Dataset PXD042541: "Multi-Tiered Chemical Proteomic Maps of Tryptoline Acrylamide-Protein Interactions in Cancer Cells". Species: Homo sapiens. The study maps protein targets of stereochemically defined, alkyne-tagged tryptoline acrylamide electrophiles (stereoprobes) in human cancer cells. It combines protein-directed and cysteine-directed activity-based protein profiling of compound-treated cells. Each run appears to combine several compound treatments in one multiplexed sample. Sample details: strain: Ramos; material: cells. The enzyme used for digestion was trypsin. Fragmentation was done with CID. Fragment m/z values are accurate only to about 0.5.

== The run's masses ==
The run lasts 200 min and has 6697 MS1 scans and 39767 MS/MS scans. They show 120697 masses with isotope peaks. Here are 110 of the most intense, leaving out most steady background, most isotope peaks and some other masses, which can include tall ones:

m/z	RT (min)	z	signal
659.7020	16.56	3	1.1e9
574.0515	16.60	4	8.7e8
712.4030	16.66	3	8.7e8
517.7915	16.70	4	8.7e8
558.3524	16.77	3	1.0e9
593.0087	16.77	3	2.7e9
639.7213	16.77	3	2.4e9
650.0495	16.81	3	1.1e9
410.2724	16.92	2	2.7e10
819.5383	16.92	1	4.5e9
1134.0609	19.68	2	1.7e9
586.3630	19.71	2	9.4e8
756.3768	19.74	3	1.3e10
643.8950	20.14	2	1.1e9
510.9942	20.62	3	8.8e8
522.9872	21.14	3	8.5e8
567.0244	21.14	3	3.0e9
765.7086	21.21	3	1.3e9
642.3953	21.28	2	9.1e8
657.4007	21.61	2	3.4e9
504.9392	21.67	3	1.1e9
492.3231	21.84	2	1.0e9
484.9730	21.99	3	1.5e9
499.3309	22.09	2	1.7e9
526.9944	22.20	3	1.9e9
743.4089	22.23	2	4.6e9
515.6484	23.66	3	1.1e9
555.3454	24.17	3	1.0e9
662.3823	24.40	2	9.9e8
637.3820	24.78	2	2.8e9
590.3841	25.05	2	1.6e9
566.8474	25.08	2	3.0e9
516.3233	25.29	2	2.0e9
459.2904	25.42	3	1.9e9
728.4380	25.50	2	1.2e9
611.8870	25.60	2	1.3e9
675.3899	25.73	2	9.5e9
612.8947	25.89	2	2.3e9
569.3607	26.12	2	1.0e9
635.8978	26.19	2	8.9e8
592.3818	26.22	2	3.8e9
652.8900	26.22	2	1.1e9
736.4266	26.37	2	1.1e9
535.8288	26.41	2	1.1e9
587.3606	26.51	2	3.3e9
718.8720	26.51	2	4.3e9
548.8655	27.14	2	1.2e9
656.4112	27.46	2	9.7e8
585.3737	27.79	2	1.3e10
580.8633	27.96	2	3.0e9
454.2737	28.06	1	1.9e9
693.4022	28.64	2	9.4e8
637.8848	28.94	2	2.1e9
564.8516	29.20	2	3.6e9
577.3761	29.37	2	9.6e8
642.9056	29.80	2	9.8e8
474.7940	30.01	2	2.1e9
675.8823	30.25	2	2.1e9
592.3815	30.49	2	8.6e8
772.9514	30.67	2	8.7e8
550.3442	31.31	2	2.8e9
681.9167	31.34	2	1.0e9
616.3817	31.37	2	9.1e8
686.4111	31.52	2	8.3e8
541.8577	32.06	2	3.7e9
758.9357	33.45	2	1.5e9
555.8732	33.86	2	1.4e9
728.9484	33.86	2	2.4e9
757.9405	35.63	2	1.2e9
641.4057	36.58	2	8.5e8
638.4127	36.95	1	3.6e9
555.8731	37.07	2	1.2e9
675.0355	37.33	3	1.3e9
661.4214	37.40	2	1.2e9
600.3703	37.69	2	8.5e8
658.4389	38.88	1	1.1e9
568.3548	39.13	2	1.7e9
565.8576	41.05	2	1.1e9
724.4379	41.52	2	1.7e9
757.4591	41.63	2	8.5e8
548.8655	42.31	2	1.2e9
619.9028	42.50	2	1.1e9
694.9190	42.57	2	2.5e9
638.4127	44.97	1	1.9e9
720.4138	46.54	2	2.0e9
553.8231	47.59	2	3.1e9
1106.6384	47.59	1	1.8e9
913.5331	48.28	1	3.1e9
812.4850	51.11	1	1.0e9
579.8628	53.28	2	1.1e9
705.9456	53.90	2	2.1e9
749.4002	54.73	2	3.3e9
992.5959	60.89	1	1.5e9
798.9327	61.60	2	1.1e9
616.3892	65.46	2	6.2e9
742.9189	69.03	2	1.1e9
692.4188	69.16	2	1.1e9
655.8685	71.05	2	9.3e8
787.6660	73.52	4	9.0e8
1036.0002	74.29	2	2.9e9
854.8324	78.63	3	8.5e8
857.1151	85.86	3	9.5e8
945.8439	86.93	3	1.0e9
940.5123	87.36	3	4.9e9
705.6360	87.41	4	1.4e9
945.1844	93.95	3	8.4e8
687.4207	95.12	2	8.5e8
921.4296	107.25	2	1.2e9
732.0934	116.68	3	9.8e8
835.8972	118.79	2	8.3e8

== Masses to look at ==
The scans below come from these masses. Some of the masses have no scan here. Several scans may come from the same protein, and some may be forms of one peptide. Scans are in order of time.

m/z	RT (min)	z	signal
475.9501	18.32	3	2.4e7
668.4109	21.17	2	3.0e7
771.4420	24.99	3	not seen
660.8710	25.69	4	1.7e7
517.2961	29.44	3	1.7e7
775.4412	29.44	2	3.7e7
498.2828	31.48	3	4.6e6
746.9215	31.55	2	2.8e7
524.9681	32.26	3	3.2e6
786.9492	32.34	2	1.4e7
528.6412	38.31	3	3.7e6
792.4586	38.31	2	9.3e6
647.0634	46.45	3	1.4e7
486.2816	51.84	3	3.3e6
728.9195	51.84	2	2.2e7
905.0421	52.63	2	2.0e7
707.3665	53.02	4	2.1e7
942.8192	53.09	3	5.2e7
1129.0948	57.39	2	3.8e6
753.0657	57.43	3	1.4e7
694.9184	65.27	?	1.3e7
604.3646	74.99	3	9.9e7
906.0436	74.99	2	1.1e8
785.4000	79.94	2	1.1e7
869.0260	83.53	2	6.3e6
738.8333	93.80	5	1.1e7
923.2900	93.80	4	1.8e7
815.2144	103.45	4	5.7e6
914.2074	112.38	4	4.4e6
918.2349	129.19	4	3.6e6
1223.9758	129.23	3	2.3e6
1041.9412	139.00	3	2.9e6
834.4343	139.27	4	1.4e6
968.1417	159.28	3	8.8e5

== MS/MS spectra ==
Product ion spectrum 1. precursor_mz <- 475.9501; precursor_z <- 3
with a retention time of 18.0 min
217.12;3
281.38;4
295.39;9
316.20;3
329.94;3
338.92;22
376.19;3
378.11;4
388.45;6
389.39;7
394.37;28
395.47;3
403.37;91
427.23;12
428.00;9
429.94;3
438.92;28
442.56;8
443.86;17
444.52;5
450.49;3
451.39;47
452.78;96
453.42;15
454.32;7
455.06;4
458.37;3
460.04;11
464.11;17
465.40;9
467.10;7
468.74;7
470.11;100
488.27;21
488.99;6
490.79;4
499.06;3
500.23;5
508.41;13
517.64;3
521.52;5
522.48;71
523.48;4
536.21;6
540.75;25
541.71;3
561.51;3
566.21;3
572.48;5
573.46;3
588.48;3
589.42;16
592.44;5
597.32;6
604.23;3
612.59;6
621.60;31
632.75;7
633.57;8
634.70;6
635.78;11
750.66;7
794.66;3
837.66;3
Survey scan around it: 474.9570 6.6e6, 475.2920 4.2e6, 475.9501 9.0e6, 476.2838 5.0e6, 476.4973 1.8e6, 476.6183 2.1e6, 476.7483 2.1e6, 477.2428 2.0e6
Matched peaks:
  451.39 y1
  522.48 y2
  621.60 y3
  750.66 y4
  837.66 y5
  589.42 b2
  295.39 b2^2+
  338.92 b3^2+
  403.37 b4^2+
  452.78 b5^2+
  394.37 b4-H2O^2+
  443.86 b5-H2O^2+
  561.51 a2
  488.27 y6^2+ or b6^2+
  470.11 prec-H2O^3+
  523.48 y2 isotope
Candidate: (tmtpro)-FHSEVAK(tmtpro) (prob. 99%)
Protein: ADP-ribosylation factor-binding protein GGA2 (GGA2, Q9UJY4)

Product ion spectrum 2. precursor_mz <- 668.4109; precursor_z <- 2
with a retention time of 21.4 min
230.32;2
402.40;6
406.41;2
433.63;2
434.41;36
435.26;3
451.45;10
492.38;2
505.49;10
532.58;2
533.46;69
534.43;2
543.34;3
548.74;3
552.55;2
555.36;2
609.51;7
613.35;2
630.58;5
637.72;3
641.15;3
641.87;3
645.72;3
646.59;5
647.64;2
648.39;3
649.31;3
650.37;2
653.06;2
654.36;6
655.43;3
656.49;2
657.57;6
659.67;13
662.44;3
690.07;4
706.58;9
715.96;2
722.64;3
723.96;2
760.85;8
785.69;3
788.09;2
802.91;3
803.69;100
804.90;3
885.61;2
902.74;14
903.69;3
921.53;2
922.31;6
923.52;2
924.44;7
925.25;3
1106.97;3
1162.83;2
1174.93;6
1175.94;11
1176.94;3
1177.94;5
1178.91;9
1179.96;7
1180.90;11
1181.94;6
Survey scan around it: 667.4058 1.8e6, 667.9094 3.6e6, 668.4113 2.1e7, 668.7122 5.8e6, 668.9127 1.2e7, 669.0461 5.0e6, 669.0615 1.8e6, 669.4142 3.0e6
Matched peaks:
  451.45 y1
  552.55 y2
  609.51 y3
  706.58 y4
  803.69 y5
  402.40 y5^2+
  902.74 y6
  434.41 b1
  533.46 b2
  630.58 b3
  785.69 y5-H2O
  406.41 a1
  505.49 a2
  659.67 prec-H2O^2+
  435.26 b1 isotope
  903.69 y6 isotope
Candidate: (tmtpro)-EVPPGTK(tmtpro) (prob. 90%)
Protein: ADP-ribosylation factor-binding protein GGA2 (GGA2, Q9UJY4)

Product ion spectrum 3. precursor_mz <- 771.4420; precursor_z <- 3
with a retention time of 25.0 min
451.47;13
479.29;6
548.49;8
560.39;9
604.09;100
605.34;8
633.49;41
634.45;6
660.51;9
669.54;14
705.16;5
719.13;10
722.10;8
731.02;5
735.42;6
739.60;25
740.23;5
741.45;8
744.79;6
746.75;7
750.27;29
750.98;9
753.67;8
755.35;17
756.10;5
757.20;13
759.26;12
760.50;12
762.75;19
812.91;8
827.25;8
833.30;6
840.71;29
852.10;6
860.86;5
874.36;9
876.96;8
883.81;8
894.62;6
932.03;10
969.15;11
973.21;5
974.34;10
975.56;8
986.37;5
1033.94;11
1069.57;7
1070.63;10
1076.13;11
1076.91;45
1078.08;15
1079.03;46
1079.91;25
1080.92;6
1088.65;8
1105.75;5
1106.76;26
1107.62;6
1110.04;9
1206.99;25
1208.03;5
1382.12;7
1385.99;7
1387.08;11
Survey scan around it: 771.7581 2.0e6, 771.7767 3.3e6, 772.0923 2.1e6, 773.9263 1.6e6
Matched peaks:
  451.47 y1
  883.81 y2
  1110.04 y4
  1206.99 y5
  669.54 y6^2+
  840.71 y10^2+
  969.15 y13^2+
  633.49 b4
  1106.76 b9
  1088.65 b9-H2O
  604.09 y11^3+ or y5^2+
  634.45 b4 isotope
  1107.62 b9 isotope
  1208.03 y5 isotope
Candidate: (tmtpro)-AAGEPGTSMPPEK(tmtpro)K(tmtpro) (prob. 99%)
Protein: E3 ubiquitin-protein ligase BRE1A (RNF20, Q5VTR2)

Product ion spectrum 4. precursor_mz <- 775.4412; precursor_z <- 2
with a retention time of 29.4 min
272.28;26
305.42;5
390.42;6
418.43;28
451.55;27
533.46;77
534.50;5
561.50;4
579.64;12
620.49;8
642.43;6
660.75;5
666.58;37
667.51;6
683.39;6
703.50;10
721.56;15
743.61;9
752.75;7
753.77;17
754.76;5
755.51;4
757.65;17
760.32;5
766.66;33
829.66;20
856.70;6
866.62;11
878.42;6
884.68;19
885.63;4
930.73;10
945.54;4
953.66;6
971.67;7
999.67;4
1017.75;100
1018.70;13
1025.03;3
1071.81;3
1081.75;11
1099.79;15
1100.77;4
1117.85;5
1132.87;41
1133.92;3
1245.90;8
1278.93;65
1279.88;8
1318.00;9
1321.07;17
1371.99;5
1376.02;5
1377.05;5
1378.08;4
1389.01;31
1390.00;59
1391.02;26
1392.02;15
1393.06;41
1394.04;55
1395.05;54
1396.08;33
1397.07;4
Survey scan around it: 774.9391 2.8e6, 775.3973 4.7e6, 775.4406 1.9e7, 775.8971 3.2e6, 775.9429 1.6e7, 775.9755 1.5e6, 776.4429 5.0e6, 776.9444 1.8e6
Matched peaks:
  451.55 y1
  579.64 y2
  666.58 y3
  829.66 y4
  930.73 y5
  1017.75 y6
  1132.87 y7
  418.43 b1
  533.46 b2
  620.49 b3
  721.56 b4
  884.68 b5
  971.67 b6
  1099.79 b7
  561.50 y2-H2O
  999.67 y6-H2O
  703.50 b4-H2O
  866.62 b5-H2O
  953.66 b6-H2O
  1081.75 b7-H2O
  390.42 a1
  856.70 a5
  1071.81 a7
  766.66 prec-H2O^2+
  534.50 b2 isotope
  667.51 y3 isotope
  885.63 b5 isotope
  1018.70 y6 isotope
  1100.77 b7 isotope
  1133.92 y7 isotope
Candidate: (tmtpro)-LDSTYSQK(tmtpro) (prob. 99%)
Protein: Regulator of G-protein signaling 3 (RGS3, P49796)

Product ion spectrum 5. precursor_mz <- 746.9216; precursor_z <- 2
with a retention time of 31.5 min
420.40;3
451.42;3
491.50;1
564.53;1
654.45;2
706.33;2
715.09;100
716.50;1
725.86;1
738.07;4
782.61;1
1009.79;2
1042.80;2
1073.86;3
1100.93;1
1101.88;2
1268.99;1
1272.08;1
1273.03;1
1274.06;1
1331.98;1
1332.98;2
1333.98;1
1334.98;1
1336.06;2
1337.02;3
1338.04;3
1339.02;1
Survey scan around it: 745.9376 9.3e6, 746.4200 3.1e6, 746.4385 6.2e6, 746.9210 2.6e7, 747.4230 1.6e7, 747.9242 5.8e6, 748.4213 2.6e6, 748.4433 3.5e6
Matched peaks:
  451.42 y1
  564.53 y2
  1073.86 y6
  420.40 b1
  738.07 prec-H2O^2+
Candidate: (tmtpro)-DAYQM(ox)LK(tmtpro) (prob. 90%)
Protein: ADP-ribosylation factor-binding protein GGA2 (GGA2, Q9UJY4)

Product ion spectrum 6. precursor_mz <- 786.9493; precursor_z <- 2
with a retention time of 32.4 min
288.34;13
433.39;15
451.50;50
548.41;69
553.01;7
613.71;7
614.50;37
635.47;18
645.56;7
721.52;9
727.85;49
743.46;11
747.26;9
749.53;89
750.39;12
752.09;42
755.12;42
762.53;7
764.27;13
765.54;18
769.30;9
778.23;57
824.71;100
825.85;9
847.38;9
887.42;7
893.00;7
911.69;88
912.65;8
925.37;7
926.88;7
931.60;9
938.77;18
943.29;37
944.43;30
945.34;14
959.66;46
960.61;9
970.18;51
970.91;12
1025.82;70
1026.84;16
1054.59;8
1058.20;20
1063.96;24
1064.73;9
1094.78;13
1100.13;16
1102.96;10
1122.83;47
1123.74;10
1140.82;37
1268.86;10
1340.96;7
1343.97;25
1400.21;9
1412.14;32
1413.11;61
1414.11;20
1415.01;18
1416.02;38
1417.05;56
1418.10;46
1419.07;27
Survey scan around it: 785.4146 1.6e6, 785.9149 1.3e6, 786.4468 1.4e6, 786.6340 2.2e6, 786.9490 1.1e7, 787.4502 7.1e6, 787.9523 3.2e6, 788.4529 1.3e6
Matched peaks:
  451.50 y1
  614.50 y2
  824.71 y4
  938.77 y5
  1025.82 y6
  1140.82 y7
  433.39 b1
  548.41 b2
  635.47 b3
  749.53 b4
  959.66 b6
  1122.83 b7
  721.52 a4
  1094.78 a7
  778.23 prec-H2O^2+
  750.39 b4 isotope
  825.85 y4 isotope
  960.61 b6 isotope
  1026.84 y6 isotope
Candidate: (tmtpro)-QDSNPLYK(tmtpro) (prob. 99%)
Protein: Integrin beta-7 (ITGB7, P26010)

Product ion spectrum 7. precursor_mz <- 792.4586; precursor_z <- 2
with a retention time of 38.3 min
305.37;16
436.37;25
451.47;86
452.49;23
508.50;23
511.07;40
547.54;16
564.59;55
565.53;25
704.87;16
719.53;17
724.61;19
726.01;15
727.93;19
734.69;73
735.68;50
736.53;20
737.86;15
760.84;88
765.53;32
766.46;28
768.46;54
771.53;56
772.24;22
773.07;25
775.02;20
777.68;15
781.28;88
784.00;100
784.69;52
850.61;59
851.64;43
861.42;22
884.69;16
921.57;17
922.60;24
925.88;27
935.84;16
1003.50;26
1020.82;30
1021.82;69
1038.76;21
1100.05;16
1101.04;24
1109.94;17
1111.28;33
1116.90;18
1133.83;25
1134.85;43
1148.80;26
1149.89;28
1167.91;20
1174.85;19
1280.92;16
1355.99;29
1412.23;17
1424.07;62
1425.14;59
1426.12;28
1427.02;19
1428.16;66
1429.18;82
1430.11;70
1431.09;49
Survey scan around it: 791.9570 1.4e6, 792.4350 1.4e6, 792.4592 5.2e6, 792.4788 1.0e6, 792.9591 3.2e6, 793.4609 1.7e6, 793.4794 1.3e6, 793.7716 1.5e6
Matched peaks:
  451.47 y1
  564.59 y2
  734.69 y4
  1148.80 y8
  436.37 b1
  850.61 b5
  921.57 b6
  1020.82 b7
  1133.83 b8
  547.54 y2-NH3
  452.49 y1 isotope
  565.53 y2 isotope
Candidate: (tmtpro)-MANNDAVLK(tmtpro) (prob. 99%)
Protein: Aminoacyl tRNA synthase complex-interacting multifunctional protein 1 (AIMP1, Q12904)

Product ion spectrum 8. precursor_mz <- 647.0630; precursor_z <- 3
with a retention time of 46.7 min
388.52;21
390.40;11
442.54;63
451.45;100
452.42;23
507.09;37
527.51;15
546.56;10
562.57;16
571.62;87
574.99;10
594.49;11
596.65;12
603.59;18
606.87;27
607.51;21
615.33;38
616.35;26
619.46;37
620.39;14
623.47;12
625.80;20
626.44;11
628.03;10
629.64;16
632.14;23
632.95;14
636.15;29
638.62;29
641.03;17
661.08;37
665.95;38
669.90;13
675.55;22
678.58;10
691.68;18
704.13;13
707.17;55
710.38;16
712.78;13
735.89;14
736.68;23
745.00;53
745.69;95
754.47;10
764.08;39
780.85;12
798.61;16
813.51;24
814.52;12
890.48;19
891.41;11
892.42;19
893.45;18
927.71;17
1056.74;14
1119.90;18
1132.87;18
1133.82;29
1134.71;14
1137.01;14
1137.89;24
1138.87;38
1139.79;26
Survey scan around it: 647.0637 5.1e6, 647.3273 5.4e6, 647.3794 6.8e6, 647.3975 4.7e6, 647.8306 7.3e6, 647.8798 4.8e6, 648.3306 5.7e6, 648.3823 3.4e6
Matched peaks:
  451.45 y1
  442.54 y2^2+
  507.09 y3^2+
  571.62 y4^2+
  707.17 y7^2+
  527.51 b5
  798.61 b8
  927.71 b9
  1056.74 b10
  745.00 b11^2+
  452.42 y1 isotope
Candidate: SNIVLLSAEEK(tmtpro)K(tmtpro) (prob. 99%)
Protein: B-lymphocyte antigen CD20 (MS4A1, P11836)

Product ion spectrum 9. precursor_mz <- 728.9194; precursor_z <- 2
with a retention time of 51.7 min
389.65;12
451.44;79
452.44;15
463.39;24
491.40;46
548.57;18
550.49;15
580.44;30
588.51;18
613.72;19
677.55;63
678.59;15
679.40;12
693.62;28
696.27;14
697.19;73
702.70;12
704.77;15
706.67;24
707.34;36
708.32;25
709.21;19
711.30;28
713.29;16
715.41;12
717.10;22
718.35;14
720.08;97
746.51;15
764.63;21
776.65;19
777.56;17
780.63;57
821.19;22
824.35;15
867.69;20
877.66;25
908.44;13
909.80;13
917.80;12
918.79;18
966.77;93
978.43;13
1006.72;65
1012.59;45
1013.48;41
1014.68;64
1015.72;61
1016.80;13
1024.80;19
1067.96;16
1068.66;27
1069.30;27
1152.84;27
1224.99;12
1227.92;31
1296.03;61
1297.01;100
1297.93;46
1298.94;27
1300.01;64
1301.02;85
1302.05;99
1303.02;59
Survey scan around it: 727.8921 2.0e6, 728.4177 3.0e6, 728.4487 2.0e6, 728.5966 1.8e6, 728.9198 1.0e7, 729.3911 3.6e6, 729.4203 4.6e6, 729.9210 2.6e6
Matched peaks:
  451.44 y1
  580.44 y2
  693.62 y3
  780.63 y4
  909.80 y5
  966.77 y6
  491.40 b1
  548.57 b2
  677.55 b3
  764.63 b4
  877.66 b5
  1006.72 b6
  746.51 b4-H2O
  463.39 a1
  720.08 prec-H2O^2+
  452.44 y1 isotope
  678.59 b3 isotope
Candidate: (tmtpro)-WGESLEK(tmtpro) (prob. 99%)
Protein: Regulator of G-protein signaling 3 (RGS3, P49796)

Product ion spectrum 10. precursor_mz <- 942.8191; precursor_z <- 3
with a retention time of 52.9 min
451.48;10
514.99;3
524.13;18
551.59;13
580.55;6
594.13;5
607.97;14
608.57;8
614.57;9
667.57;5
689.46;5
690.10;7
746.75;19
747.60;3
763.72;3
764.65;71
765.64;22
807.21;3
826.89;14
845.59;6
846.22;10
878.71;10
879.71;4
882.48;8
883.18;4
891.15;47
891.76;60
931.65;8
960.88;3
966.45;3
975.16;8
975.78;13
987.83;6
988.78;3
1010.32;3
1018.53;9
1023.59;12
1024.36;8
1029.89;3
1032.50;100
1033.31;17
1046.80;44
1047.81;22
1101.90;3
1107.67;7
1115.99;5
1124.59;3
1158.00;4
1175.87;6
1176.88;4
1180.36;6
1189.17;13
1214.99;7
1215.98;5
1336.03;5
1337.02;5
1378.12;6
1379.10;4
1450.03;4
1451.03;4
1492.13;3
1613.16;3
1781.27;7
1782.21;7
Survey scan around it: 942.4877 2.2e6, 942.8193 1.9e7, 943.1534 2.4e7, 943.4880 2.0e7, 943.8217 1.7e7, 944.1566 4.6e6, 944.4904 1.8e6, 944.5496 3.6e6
Matched peaks:
  451.48 y1
  580.55 y2
  667.57 y3
  764.65 y4
  878.71 y5
  1046.80 y7
  524.13 y7^2+
  1175.87 y8
  807.21 y11^2+
  614.57 b3
  987.83 b6
  1101.90 b7
  551.59 b7^2+
  1214.99 b8
  607.97 b8^2+
  689.46 b9^2+
  746.75 b10^2+
  826.89 b11^2+
  891.15 b12^2+
  975.16 b14^2+
  1032.50 b15^2+
  931.65 y6-H2O
  765.64 y4 isotope
  879.71 y5 isotope
  988.78 b6 isotope
  1047.81 y7 isotope
  1176.88 y8 isotope
  1215.98 b8 isotope
Candidate: (tmtpro)-AHTPYINIYNC(cam)EPANPSEK(tmtpro) (prob. 99%)
Protein: B-lymphocyte antigen CD20 (MS4A1, P11836)

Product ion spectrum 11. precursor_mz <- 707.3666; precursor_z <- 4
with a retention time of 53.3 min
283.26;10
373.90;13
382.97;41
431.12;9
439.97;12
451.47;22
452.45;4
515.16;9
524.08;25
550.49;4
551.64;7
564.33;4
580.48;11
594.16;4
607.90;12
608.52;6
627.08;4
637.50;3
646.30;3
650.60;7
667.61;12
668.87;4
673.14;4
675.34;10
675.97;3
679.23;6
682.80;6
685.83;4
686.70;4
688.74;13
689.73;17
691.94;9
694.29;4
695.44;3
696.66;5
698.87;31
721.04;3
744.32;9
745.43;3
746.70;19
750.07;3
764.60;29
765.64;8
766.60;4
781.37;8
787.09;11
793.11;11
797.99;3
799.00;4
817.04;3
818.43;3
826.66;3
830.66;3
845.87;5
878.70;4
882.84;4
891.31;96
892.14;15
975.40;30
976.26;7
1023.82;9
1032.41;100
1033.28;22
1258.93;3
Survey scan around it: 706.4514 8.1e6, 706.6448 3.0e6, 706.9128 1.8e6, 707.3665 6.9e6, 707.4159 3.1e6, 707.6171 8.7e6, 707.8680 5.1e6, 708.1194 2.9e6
The same neutral mass as scan 10, in a different charge state and at about the same time. Recurring here: scan 10's b14^2+, b15^2+, y1, y2, y3, y4, y5 and y7^2+.
Matched peaks:
  451.47 y1
  580.48 y2
  667.61 y3
  764.60 y4
  382.97 y4^2+
  878.70 y5
  439.97 y5^2+
  524.08 y7^2+
  607.90 b8^2+
  689.73 b9^2+
  746.70 b10^2+
  826.66 b11^2+
  891.31 b12^2+
  975.40 b14^2+
  1032.41 b15^2+
  452.45 y1 isotope
  765.64 y4 isotope
Candidate: (tmtpro)-AHTPYINIYNC(cam)EPANPSEK(tmtpro) (prob. 99%)
Protein: B-lymphocyte antigen CD20 (MS4A1, P11836)

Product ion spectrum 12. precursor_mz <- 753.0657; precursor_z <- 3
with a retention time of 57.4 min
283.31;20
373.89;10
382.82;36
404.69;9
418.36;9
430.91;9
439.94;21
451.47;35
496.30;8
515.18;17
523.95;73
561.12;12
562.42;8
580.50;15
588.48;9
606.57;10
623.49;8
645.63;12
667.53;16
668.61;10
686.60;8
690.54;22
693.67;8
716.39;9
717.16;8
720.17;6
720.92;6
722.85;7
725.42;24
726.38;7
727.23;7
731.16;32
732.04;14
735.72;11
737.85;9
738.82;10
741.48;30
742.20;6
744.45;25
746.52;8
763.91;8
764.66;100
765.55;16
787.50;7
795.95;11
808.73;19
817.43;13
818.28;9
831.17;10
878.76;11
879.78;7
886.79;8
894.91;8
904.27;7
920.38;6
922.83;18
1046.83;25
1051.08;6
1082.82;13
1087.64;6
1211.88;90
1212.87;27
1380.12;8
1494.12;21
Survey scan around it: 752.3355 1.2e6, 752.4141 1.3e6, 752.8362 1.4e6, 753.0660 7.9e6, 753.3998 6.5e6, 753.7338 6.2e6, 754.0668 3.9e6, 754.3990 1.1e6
Against scan 10, this peptide measures about 569.26 Da lighter. Recurring here: scan 10's y1, y2, y3, y4, y5, y7 and y7^2+. Moved by the same mass, divided by the ion's charge: scan 10's b6 to 418.36 (b1 here), b8 to 645.63 (b3 here), b12^2+ to 606.57 (b7^2+ here), b14^2+ to 690.54 (b9^2+ here).
Matched peaks:
  451.47 y1
  580.50 y2
  667.53 y3
  764.66 y4
  382.82 y4^2+
  878.76 y5
  439.94 y5^2+
  1046.83 y7
  523.95 y7^2+
  588.48 y8^2+
  725.42 y10^2+
  418.36 b1
  645.63 b3
  808.73 b4
  922.83 b5
  1082.82 b6
  1211.88 b7
  606.57 b7^2+
  690.54 b9^2+
  1494.12 b10
  795.95 b11^2+
  904.27 b13^2+
  562.42 y2-H2O
  746.52 y4-H2O
  515.18 y7-H2O^2+
  738.82 b10-H2O^2+
  765.55 y4 isotope
  879.78 y5 isotope
  1212.87 b7 isotope
Candidate: (tmtpro)-INIYNC(cam)EPANPSEK(tmtpro) (prob. 99%)
Protein: B-lymphocyte antigen CD20 (MS4A1, P11836)

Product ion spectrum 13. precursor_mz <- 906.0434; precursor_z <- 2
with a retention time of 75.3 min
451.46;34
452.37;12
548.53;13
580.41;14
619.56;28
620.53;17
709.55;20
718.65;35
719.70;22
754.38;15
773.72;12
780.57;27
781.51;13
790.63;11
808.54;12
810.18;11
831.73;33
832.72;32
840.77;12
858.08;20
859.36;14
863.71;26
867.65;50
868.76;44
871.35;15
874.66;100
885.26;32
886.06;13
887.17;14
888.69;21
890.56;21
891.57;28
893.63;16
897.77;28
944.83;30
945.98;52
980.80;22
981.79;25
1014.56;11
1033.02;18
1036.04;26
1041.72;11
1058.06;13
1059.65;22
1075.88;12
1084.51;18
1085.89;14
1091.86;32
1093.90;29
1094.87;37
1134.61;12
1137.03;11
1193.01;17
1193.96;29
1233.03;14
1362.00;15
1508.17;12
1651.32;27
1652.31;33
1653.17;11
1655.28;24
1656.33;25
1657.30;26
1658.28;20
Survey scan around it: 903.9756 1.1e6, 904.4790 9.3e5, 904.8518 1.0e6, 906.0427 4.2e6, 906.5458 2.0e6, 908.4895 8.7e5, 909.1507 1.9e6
Matched peaks:
  451.46 y1
  580.41 y2
  709.55 y3
  780.57 y4
  867.65 y5
  980.80 y6
  1093.90 y7
  1193.01 y8
  619.56 b3
  718.65 b4
  831.73 b5
  944.83 b6
  1085.89 b8-NH3
  452.37 y1 isotope
  781.51 y4 isotope
Candidate: (tmtpro)-SNIVLLSAEEK(tmtpro) (prob. 99%)
Protein: B-lymphocyte antigen CD20 (MS4A1, P11836)

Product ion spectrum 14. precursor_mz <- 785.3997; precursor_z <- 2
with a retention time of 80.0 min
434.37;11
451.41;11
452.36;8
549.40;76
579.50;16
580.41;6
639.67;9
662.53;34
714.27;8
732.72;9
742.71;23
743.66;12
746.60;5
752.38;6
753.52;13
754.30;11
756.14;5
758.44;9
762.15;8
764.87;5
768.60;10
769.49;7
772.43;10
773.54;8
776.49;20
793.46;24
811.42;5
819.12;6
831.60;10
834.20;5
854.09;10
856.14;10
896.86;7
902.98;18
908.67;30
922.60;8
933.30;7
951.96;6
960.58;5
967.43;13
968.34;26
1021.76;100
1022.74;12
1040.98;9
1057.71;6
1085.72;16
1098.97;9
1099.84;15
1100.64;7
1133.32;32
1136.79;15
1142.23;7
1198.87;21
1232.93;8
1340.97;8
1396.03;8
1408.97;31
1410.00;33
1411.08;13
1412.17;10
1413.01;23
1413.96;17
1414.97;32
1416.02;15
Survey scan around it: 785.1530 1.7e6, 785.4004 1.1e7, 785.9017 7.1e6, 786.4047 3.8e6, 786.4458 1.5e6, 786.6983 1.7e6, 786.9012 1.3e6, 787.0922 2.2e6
Matched peaks:
  811.42 y5
  908.67 y6
  1021.76 y7
  1136.79 y8
  434.37 b1
  549.40 b2
  662.53 b3
  922.60 b5
  1085.72 b6
  1232.93 b7
  1396.03 b8
  1057.71 a6
  776.49 prec-H2O^2+
  1022.74 y7 isotope
Candidate: (tmtpro)-EDIPYYFYR (prob. 99%)
Protein: Polyunsaturated fatty acid 5-lipoxygenase (ALOX5, P09917)

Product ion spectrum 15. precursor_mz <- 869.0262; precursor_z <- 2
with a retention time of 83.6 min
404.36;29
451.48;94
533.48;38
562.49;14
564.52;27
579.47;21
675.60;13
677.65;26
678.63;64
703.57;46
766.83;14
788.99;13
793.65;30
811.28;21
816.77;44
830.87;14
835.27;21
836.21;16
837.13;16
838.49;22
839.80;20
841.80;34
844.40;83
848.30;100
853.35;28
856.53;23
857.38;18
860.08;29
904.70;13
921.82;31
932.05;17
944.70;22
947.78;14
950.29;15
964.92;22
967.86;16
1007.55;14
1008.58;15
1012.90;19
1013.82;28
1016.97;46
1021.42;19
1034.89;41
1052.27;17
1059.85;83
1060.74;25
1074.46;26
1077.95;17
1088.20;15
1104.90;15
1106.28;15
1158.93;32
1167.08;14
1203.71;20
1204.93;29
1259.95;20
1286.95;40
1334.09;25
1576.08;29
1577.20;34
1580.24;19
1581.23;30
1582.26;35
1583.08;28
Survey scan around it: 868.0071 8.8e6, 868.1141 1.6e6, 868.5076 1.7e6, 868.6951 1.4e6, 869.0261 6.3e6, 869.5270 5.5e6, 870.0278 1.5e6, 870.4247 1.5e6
Matched peaks:
  451.48 y1
  579.47 y2
  678.63 y3
  793.65 y4
  921.82 y5
  1034.89 y6
  1204.93 y8
  1334.09 y9
  404.36 b1
  533.48 b2
  703.57 b4
  816.77 b5
  944.70 b6
  1059.85 b7
  1158.93 b8
  1286.95 b9
  904.70 y5-NH3
  675.60 a4
  562.49 a3 or y2-NH3
  860.08 prec-H2O^2+
  1060.74 b7 isotope
Candidate: (tmtpro)-VEGILQDVQK(tmtpro) (prob. 99%)
Protein: DNA-binding protein RFX5 (RFX5, P48382)

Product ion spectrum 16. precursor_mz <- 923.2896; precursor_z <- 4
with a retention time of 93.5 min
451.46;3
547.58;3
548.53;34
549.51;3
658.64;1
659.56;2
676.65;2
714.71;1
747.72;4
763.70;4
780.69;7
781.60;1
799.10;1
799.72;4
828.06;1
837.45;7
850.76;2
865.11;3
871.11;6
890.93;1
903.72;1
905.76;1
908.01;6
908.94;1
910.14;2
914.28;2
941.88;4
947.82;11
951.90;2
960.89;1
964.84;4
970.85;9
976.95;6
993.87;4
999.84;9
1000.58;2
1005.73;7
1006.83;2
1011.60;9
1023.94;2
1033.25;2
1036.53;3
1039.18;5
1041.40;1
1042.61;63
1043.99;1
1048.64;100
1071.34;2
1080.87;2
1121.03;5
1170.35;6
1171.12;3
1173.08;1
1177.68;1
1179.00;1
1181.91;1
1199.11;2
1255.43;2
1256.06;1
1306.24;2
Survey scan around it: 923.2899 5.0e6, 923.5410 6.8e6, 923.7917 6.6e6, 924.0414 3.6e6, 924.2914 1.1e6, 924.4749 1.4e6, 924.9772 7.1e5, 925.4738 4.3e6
Matched peaks:
  451.46 y1
  1170.35 b12^2+
  1255.43 b14^2+
  947.82 b17^3+
  1048.64 b20^3+
  970.85 b18-H2O^3+
  999.84 b19-H2O^3+
  548.53 y2 or b4^2+
  1042.61 b20-H2O^3+ or b20-NH3^3+
Candidate: (tmtpro)-K(tmtpro)EQTIEIK(tmtpro)EEVVGLTETSSQPK(tmtpro) (prob. 99%)
Protein: B-lymphocyte antigen CD20 (MS4A1, P11836)

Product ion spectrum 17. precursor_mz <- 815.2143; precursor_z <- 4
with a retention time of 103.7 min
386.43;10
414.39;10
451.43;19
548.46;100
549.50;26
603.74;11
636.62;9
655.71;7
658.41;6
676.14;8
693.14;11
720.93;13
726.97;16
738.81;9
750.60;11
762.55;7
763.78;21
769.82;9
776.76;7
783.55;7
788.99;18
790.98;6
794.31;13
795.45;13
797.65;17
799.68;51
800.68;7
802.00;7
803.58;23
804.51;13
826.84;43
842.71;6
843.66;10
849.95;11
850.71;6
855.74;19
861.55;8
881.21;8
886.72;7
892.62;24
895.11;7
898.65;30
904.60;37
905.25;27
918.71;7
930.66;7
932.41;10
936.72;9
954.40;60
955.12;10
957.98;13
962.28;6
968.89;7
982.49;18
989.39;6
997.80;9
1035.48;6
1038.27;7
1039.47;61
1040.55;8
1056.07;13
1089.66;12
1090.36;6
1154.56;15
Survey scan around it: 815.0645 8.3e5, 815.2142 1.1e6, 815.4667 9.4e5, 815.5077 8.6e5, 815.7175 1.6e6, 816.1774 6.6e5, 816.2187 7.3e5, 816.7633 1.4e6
Against scan 16, the neutral mass is about 432.30 Da lighter. Recurring here: that scan's y1. Moved by the same mass, divided by the ion's charge: that scan's b12^2+ to 954.40 (b11^2+ here), b14^2+ to 1039.47 (b13^2+ here).
Matched peaks:
  451.43 y1
  548.46 y2
  763.78 y4
  954.40 b11^2+
  1039.47 b13^2+
  1089.66 b14^2+
  1154.56 b15^2+
  658.41 y3-H2O
  904.60 y14^2+ or b10^2+
  549.50 y2 isotope
Candidate: (tmtpro)-EQTIEIK(tmtpro)EEVVGLTETSSQPK(tmtpro) (prob. 98%)
Protein: B-lymphocyte antigen CD20 (MS4A1, P11836)

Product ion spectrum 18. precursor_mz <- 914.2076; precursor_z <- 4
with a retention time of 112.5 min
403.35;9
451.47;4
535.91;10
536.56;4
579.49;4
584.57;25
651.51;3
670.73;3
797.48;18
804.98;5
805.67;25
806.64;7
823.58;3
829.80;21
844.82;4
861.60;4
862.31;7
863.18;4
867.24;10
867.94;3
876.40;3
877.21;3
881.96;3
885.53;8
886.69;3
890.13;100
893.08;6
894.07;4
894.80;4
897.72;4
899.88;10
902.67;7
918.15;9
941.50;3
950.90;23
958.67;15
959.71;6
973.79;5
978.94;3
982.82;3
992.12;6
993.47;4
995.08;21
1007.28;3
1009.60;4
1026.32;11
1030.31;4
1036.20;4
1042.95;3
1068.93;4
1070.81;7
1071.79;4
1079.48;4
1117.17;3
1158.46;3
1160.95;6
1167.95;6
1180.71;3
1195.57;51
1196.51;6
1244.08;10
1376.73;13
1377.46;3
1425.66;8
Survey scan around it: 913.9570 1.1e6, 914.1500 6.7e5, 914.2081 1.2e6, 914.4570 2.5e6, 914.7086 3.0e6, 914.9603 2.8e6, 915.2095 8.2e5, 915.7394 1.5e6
Matched peaks:
  1425.66 y13
  1036.20 y22^2+
  805.67 b6
  403.35 b6^2+
  902.67 b7
  806.64 b6 isotope
Candidate: (tmtpro)-AAATADPGAGNPQPGDSSGGGAGGGLPSPGEQELSRR as its M+3 isotope (prob. 40%); anything else (prob. 60%)
Protein: Ran-binding protein 10 (RANBP10, Q6VN20), if the peptide is right

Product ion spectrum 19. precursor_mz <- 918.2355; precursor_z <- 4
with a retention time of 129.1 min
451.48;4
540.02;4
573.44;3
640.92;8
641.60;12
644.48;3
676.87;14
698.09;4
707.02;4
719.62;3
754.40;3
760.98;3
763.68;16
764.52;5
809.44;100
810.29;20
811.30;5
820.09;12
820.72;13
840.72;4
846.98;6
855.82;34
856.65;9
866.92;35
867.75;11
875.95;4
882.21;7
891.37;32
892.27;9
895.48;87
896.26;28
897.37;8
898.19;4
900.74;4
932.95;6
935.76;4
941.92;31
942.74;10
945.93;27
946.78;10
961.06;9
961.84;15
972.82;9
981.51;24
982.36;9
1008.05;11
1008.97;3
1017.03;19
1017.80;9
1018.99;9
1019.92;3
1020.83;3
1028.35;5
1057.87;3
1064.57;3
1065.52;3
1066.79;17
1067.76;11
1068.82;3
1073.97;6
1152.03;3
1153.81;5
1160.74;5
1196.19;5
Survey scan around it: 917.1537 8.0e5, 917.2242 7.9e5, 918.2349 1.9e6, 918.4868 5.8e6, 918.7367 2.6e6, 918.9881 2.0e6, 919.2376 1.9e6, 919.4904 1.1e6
Matched peaks:
  640.92 y11^2+
  809.44 y15^2+
  866.92 y16^2+
  895.48 y17^2+
  945.93 y18^2+
  981.51 y19^2+
  1017.03 y20^2+
  719.62 b4
  820.09 b13^2+
  941.92 b16^2+
  961.06 b17-H2O^2+
Candidate: (tmtpro)-ALTEDTMSSGDLLAATGDPPAAPRPAFVIPEVR (prob. 90%)
Protein: Regulator of G-protein signaling 3 (RGS3, P49796)

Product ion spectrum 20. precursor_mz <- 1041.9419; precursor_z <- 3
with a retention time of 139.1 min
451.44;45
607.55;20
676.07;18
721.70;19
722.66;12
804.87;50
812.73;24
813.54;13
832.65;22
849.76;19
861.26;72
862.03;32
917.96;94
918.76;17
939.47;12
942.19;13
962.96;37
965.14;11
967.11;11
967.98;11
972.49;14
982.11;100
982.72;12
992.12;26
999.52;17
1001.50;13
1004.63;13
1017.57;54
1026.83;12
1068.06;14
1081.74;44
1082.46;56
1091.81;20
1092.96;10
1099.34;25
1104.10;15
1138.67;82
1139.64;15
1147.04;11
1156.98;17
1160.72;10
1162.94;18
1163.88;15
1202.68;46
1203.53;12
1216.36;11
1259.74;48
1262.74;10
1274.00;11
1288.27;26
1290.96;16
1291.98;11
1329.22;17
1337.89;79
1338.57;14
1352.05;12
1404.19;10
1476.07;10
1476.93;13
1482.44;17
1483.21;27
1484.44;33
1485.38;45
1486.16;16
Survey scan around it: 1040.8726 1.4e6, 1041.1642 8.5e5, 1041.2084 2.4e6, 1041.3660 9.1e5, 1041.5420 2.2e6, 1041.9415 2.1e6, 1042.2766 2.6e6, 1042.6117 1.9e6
Matched peaks:
  451.44 y1
  607.55 y3
  721.70 y4
  849.76 y5
  1091.81 y7
  1162.94 y8
  1290.96 y9
  1104.10 y14^2+
  676.07 b6^2+
  804.87 b8^2+
  861.26 b9^2+
  917.96 b10^2+
  1017.57 b12^2+
  1081.74 b13^2+
  1202.68 b15^2+
  832.65 y5-NH3
  1092.96 y7 isotope
  1163.88 y8 isotope
  1291.98 y9 isotope
Candidate: (tmtpro)-EIEELK(tmtpro)QELIQAEIQNGVK(tmtpro) (prob. 99%)
Protein: Aminoacyl tRNA synthase complex-interacting multifunctional protein 1 (AIMP1, Q12904)

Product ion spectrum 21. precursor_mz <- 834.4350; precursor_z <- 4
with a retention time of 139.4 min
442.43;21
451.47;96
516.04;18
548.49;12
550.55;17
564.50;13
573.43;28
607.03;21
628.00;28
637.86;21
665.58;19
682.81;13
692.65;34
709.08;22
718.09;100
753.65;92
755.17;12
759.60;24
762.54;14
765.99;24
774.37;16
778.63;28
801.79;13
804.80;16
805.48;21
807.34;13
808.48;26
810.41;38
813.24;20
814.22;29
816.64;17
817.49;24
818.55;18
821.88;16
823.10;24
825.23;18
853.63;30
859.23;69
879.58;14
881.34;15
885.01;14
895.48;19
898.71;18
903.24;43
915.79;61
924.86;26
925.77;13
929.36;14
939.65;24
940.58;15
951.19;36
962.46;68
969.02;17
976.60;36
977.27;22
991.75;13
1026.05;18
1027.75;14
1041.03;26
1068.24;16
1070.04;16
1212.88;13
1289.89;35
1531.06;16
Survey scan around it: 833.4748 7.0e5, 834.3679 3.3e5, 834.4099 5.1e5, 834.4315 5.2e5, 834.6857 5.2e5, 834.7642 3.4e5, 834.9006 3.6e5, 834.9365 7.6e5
Matched peaks:
  451.47 y1
  442.43 y2^2+
  516.04 y3^2+
  573.43 y4^2+
  637.86 y5^2+
  718.09 y6^2+
  753.65 y7^2+
  810.41 y8^2+
  903.24 y9^2+
  976.60 y10^2+
  1041.03 y11^2+
  813.24 y14^3+
  692.65 b9^2+
  765.99 b10^2+
  859.23 b11^2+
  915.79 b12^2+
  951.19 b13^2+
Candidate: (tmtpro)-TEFSEENLEFWLAC(cam)EDFK(tmtpro)K(tmtpro) (prob. 75%); (tmtpro)-TEFSEENIEFWIAC(cam)EDFK(tmtpro)K(tmtpro) (prob. 25%)
Protein: Regulator of G-protein signaling 3 (RGS3, P49796) (or a close relative)

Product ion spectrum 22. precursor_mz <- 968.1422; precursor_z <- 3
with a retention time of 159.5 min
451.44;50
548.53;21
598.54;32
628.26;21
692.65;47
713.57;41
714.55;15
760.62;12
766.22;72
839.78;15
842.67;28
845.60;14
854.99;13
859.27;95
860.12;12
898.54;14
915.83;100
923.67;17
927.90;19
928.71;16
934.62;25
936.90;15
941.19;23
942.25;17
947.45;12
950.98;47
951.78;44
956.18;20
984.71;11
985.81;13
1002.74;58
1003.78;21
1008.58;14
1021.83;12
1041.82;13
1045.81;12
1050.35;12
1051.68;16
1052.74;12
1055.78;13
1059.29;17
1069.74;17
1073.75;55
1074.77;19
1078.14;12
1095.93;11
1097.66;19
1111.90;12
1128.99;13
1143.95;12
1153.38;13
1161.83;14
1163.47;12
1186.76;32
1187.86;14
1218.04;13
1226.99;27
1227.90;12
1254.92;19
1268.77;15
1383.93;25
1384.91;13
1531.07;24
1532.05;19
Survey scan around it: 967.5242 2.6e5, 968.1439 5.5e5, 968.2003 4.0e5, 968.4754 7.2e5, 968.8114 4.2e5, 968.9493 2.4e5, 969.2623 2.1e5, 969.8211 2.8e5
Matched peaks:
  451.44 y1
  598.54 y2
  713.57 y3
  842.67 y4
  1002.74 y5
  1073.75 y6
  1186.76 y7
  760.62 y9^2+
  898.54 b5
  1254.92 b8
  1383.93 b9
  692.65 b9^2+
  1531.07 b10
  766.22 b10^2+
  859.27 b11^2+
  915.83 b12^2+
  950.98 b13^2+
  1095.93 b15^2+
  1153.38 b16^2+
  1226.99 b17^2+
  984.71 y5-H2O
  1055.78 y6-H2O
  714.55 y3 isotope
  1003.78 y5 isotope
  1074.77 y6 isotope
  1187.86 y7 isotope
  1384.91 b9 isotope
  1532.05 b10 isotope
Candidate: (tmtpro)-TEFSEENLEFWLAC(cam)EDFK(tmtpro) (prob. 75%); (tmtpro)-TEFSEENIEFWIAC(cam)EDFK(tmtpro) (prob. 25%)
Protein: Regulator of G-protein signaling 3 (RGS3, P49796) (or a close relative)

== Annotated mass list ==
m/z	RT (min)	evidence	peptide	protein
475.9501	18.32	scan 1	(tmtpro)-FHSEVAK(tmtpro)	GGA2
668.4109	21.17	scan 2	(tmtpro)-EVPPGTK(tmtpro)	GGA2
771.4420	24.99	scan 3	(tmtpro)-AAGEPGTSMPPEK(tmtpro)K(tmtpro)	RNF20
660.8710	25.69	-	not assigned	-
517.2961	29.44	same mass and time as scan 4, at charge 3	(tmtpro)-LDSTYSQK(tmtpro)	RGS3
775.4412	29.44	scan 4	(tmtpro)-LDSTYSQK(tmtpro)	RGS3
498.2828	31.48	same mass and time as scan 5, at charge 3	(tmtpro)-DAYQM(ox)LK(tmtpro)	GGA2
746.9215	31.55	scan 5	(tmtpro)-DAYQM(ox)LK(tmtpro)	GGA2
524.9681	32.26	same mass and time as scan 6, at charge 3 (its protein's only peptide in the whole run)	(tmtpro)-QDSNPLYK(tmtpro)	ITGB7 (rests on one peptide)
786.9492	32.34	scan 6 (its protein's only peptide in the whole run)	(tmtpro)-QDSNPLYK(tmtpro)	ITGB7 (rests on one peptide)
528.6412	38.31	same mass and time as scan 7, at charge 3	(tmtpro)-MANNDAVLK(tmtpro)	AIMP1
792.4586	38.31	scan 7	(tmtpro)-MANNDAVLK(tmtpro)	AIMP1
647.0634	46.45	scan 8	SNIVLLSAEEK(tmtpro)K(tmtpro)	MS4A1
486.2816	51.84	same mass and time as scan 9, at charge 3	(tmtpro)-WGESLEK(tmtpro)	RGS3
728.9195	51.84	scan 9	(tmtpro)-WGESLEK(tmtpro)	RGS3
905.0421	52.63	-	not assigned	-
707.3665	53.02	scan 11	(tmtpro)-AHTPYINIYNC(cam)EPANPSEK(tmtpro)	MS4A1
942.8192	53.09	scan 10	(tmtpro)-AHTPYINIYNC(cam)EPANPSEK(tmtpro)	MS4A1
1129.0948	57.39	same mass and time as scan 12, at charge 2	(tmtpro)-INIYNC(cam)EPANPSEK(tmtpro)	MS4A1
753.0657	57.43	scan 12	(tmtpro)-INIYNC(cam)EPANPSEK(tmtpro)	MS4A1
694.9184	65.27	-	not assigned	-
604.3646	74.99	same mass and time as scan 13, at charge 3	(tmtpro)-SNIVLLSAEEK(tmtpro)	MS4A1
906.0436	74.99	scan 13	(tmtpro)-SNIVLLSAEEK(tmtpro)	MS4A1
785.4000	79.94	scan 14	(tmtpro)-EDIPYYFYR	ALOX5
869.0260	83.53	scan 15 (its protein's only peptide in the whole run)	(tmtpro)-VEGILQDVQK(tmtpro)	RFX5 (rests on one peptide)
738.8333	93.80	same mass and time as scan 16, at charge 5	(tmtpro)-K(tmtpro)EQTIEIK(tmtpro)EEVVGLTETSSQPK(tmtpro)	MS4A1
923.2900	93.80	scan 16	(tmtpro)-K(tmtpro)EQTIEIK(tmtpro)EEVVGLTETSSQPK(tmtpro)	MS4A1
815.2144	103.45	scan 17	(tmtpro)-EQTIEIK(tmtpro)EEVVGLTETSSQPK(tmtpro)	MS4A1
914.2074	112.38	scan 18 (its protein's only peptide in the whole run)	(tmtpro)-AAATADPGAGNPQPGDSSGGGAGGGLPSPGEQELSRR as its M+3 isotope (only a guess)	RANBP10, if the peptide is right (rests on one peptide)
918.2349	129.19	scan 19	(tmtpro)-ALTEDTMSSGDLLAATGDPPAAPRPAFVIPEVR	RGS3
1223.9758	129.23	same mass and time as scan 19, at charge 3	(tmtpro)-ALTEDTMSSGDLLAATGDPPAAPRPAFVIPEVR	RGS3
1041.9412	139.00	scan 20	(tmtpro)-EIEELK(tmtpro)QELIQAEIQNGVK(tmtpro)	AIMP1
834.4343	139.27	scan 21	(tmtpro)-TEFSEENLEFWLAC(cam)EDFK(tmtpro)K(tmtpro) (I or L uncertain)	RGS3 (or a close relative)
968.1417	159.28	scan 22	(tmtpro)-TEFSEENLEFWLAC(cam)EDFK(tmtpro) (I or L uncertain)	RGS3 (or a close relative)

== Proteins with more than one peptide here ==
- Scans 1, 2 and 5: 3 peptides of ADP-ribosylation factor-binding protein GGA2 (GGA2, Q9UJY4). These scans cover residues 97-103, 150-156 and 442-448 of its 613 residues.
- Scans 4, 9, 19, 21 and 22: 5 peptides of Regulator of G-protein signaling 3 (RGS3, P49796). These scans cover residues 828-868, 1070-1076 and 1093-1111 of its 1198 residues. 2 of the peptides could also come from a close relative.
- Scans 7 and 20: 2 peptides of Aminoacyl tRNA synthase complex-interacting multifunctional protein 1 (AIMP1, Q12904). These scans cover residues 1-9 and 58-76 of its 312 residues.
- Scans 8, 10, 11, 12, 13, 16 and 17: 6 peptides of B-lymphocyte antigen CD20 (MS4A1, P11836). These scans cover residues 157-175 and 225-257 of its 297 residues.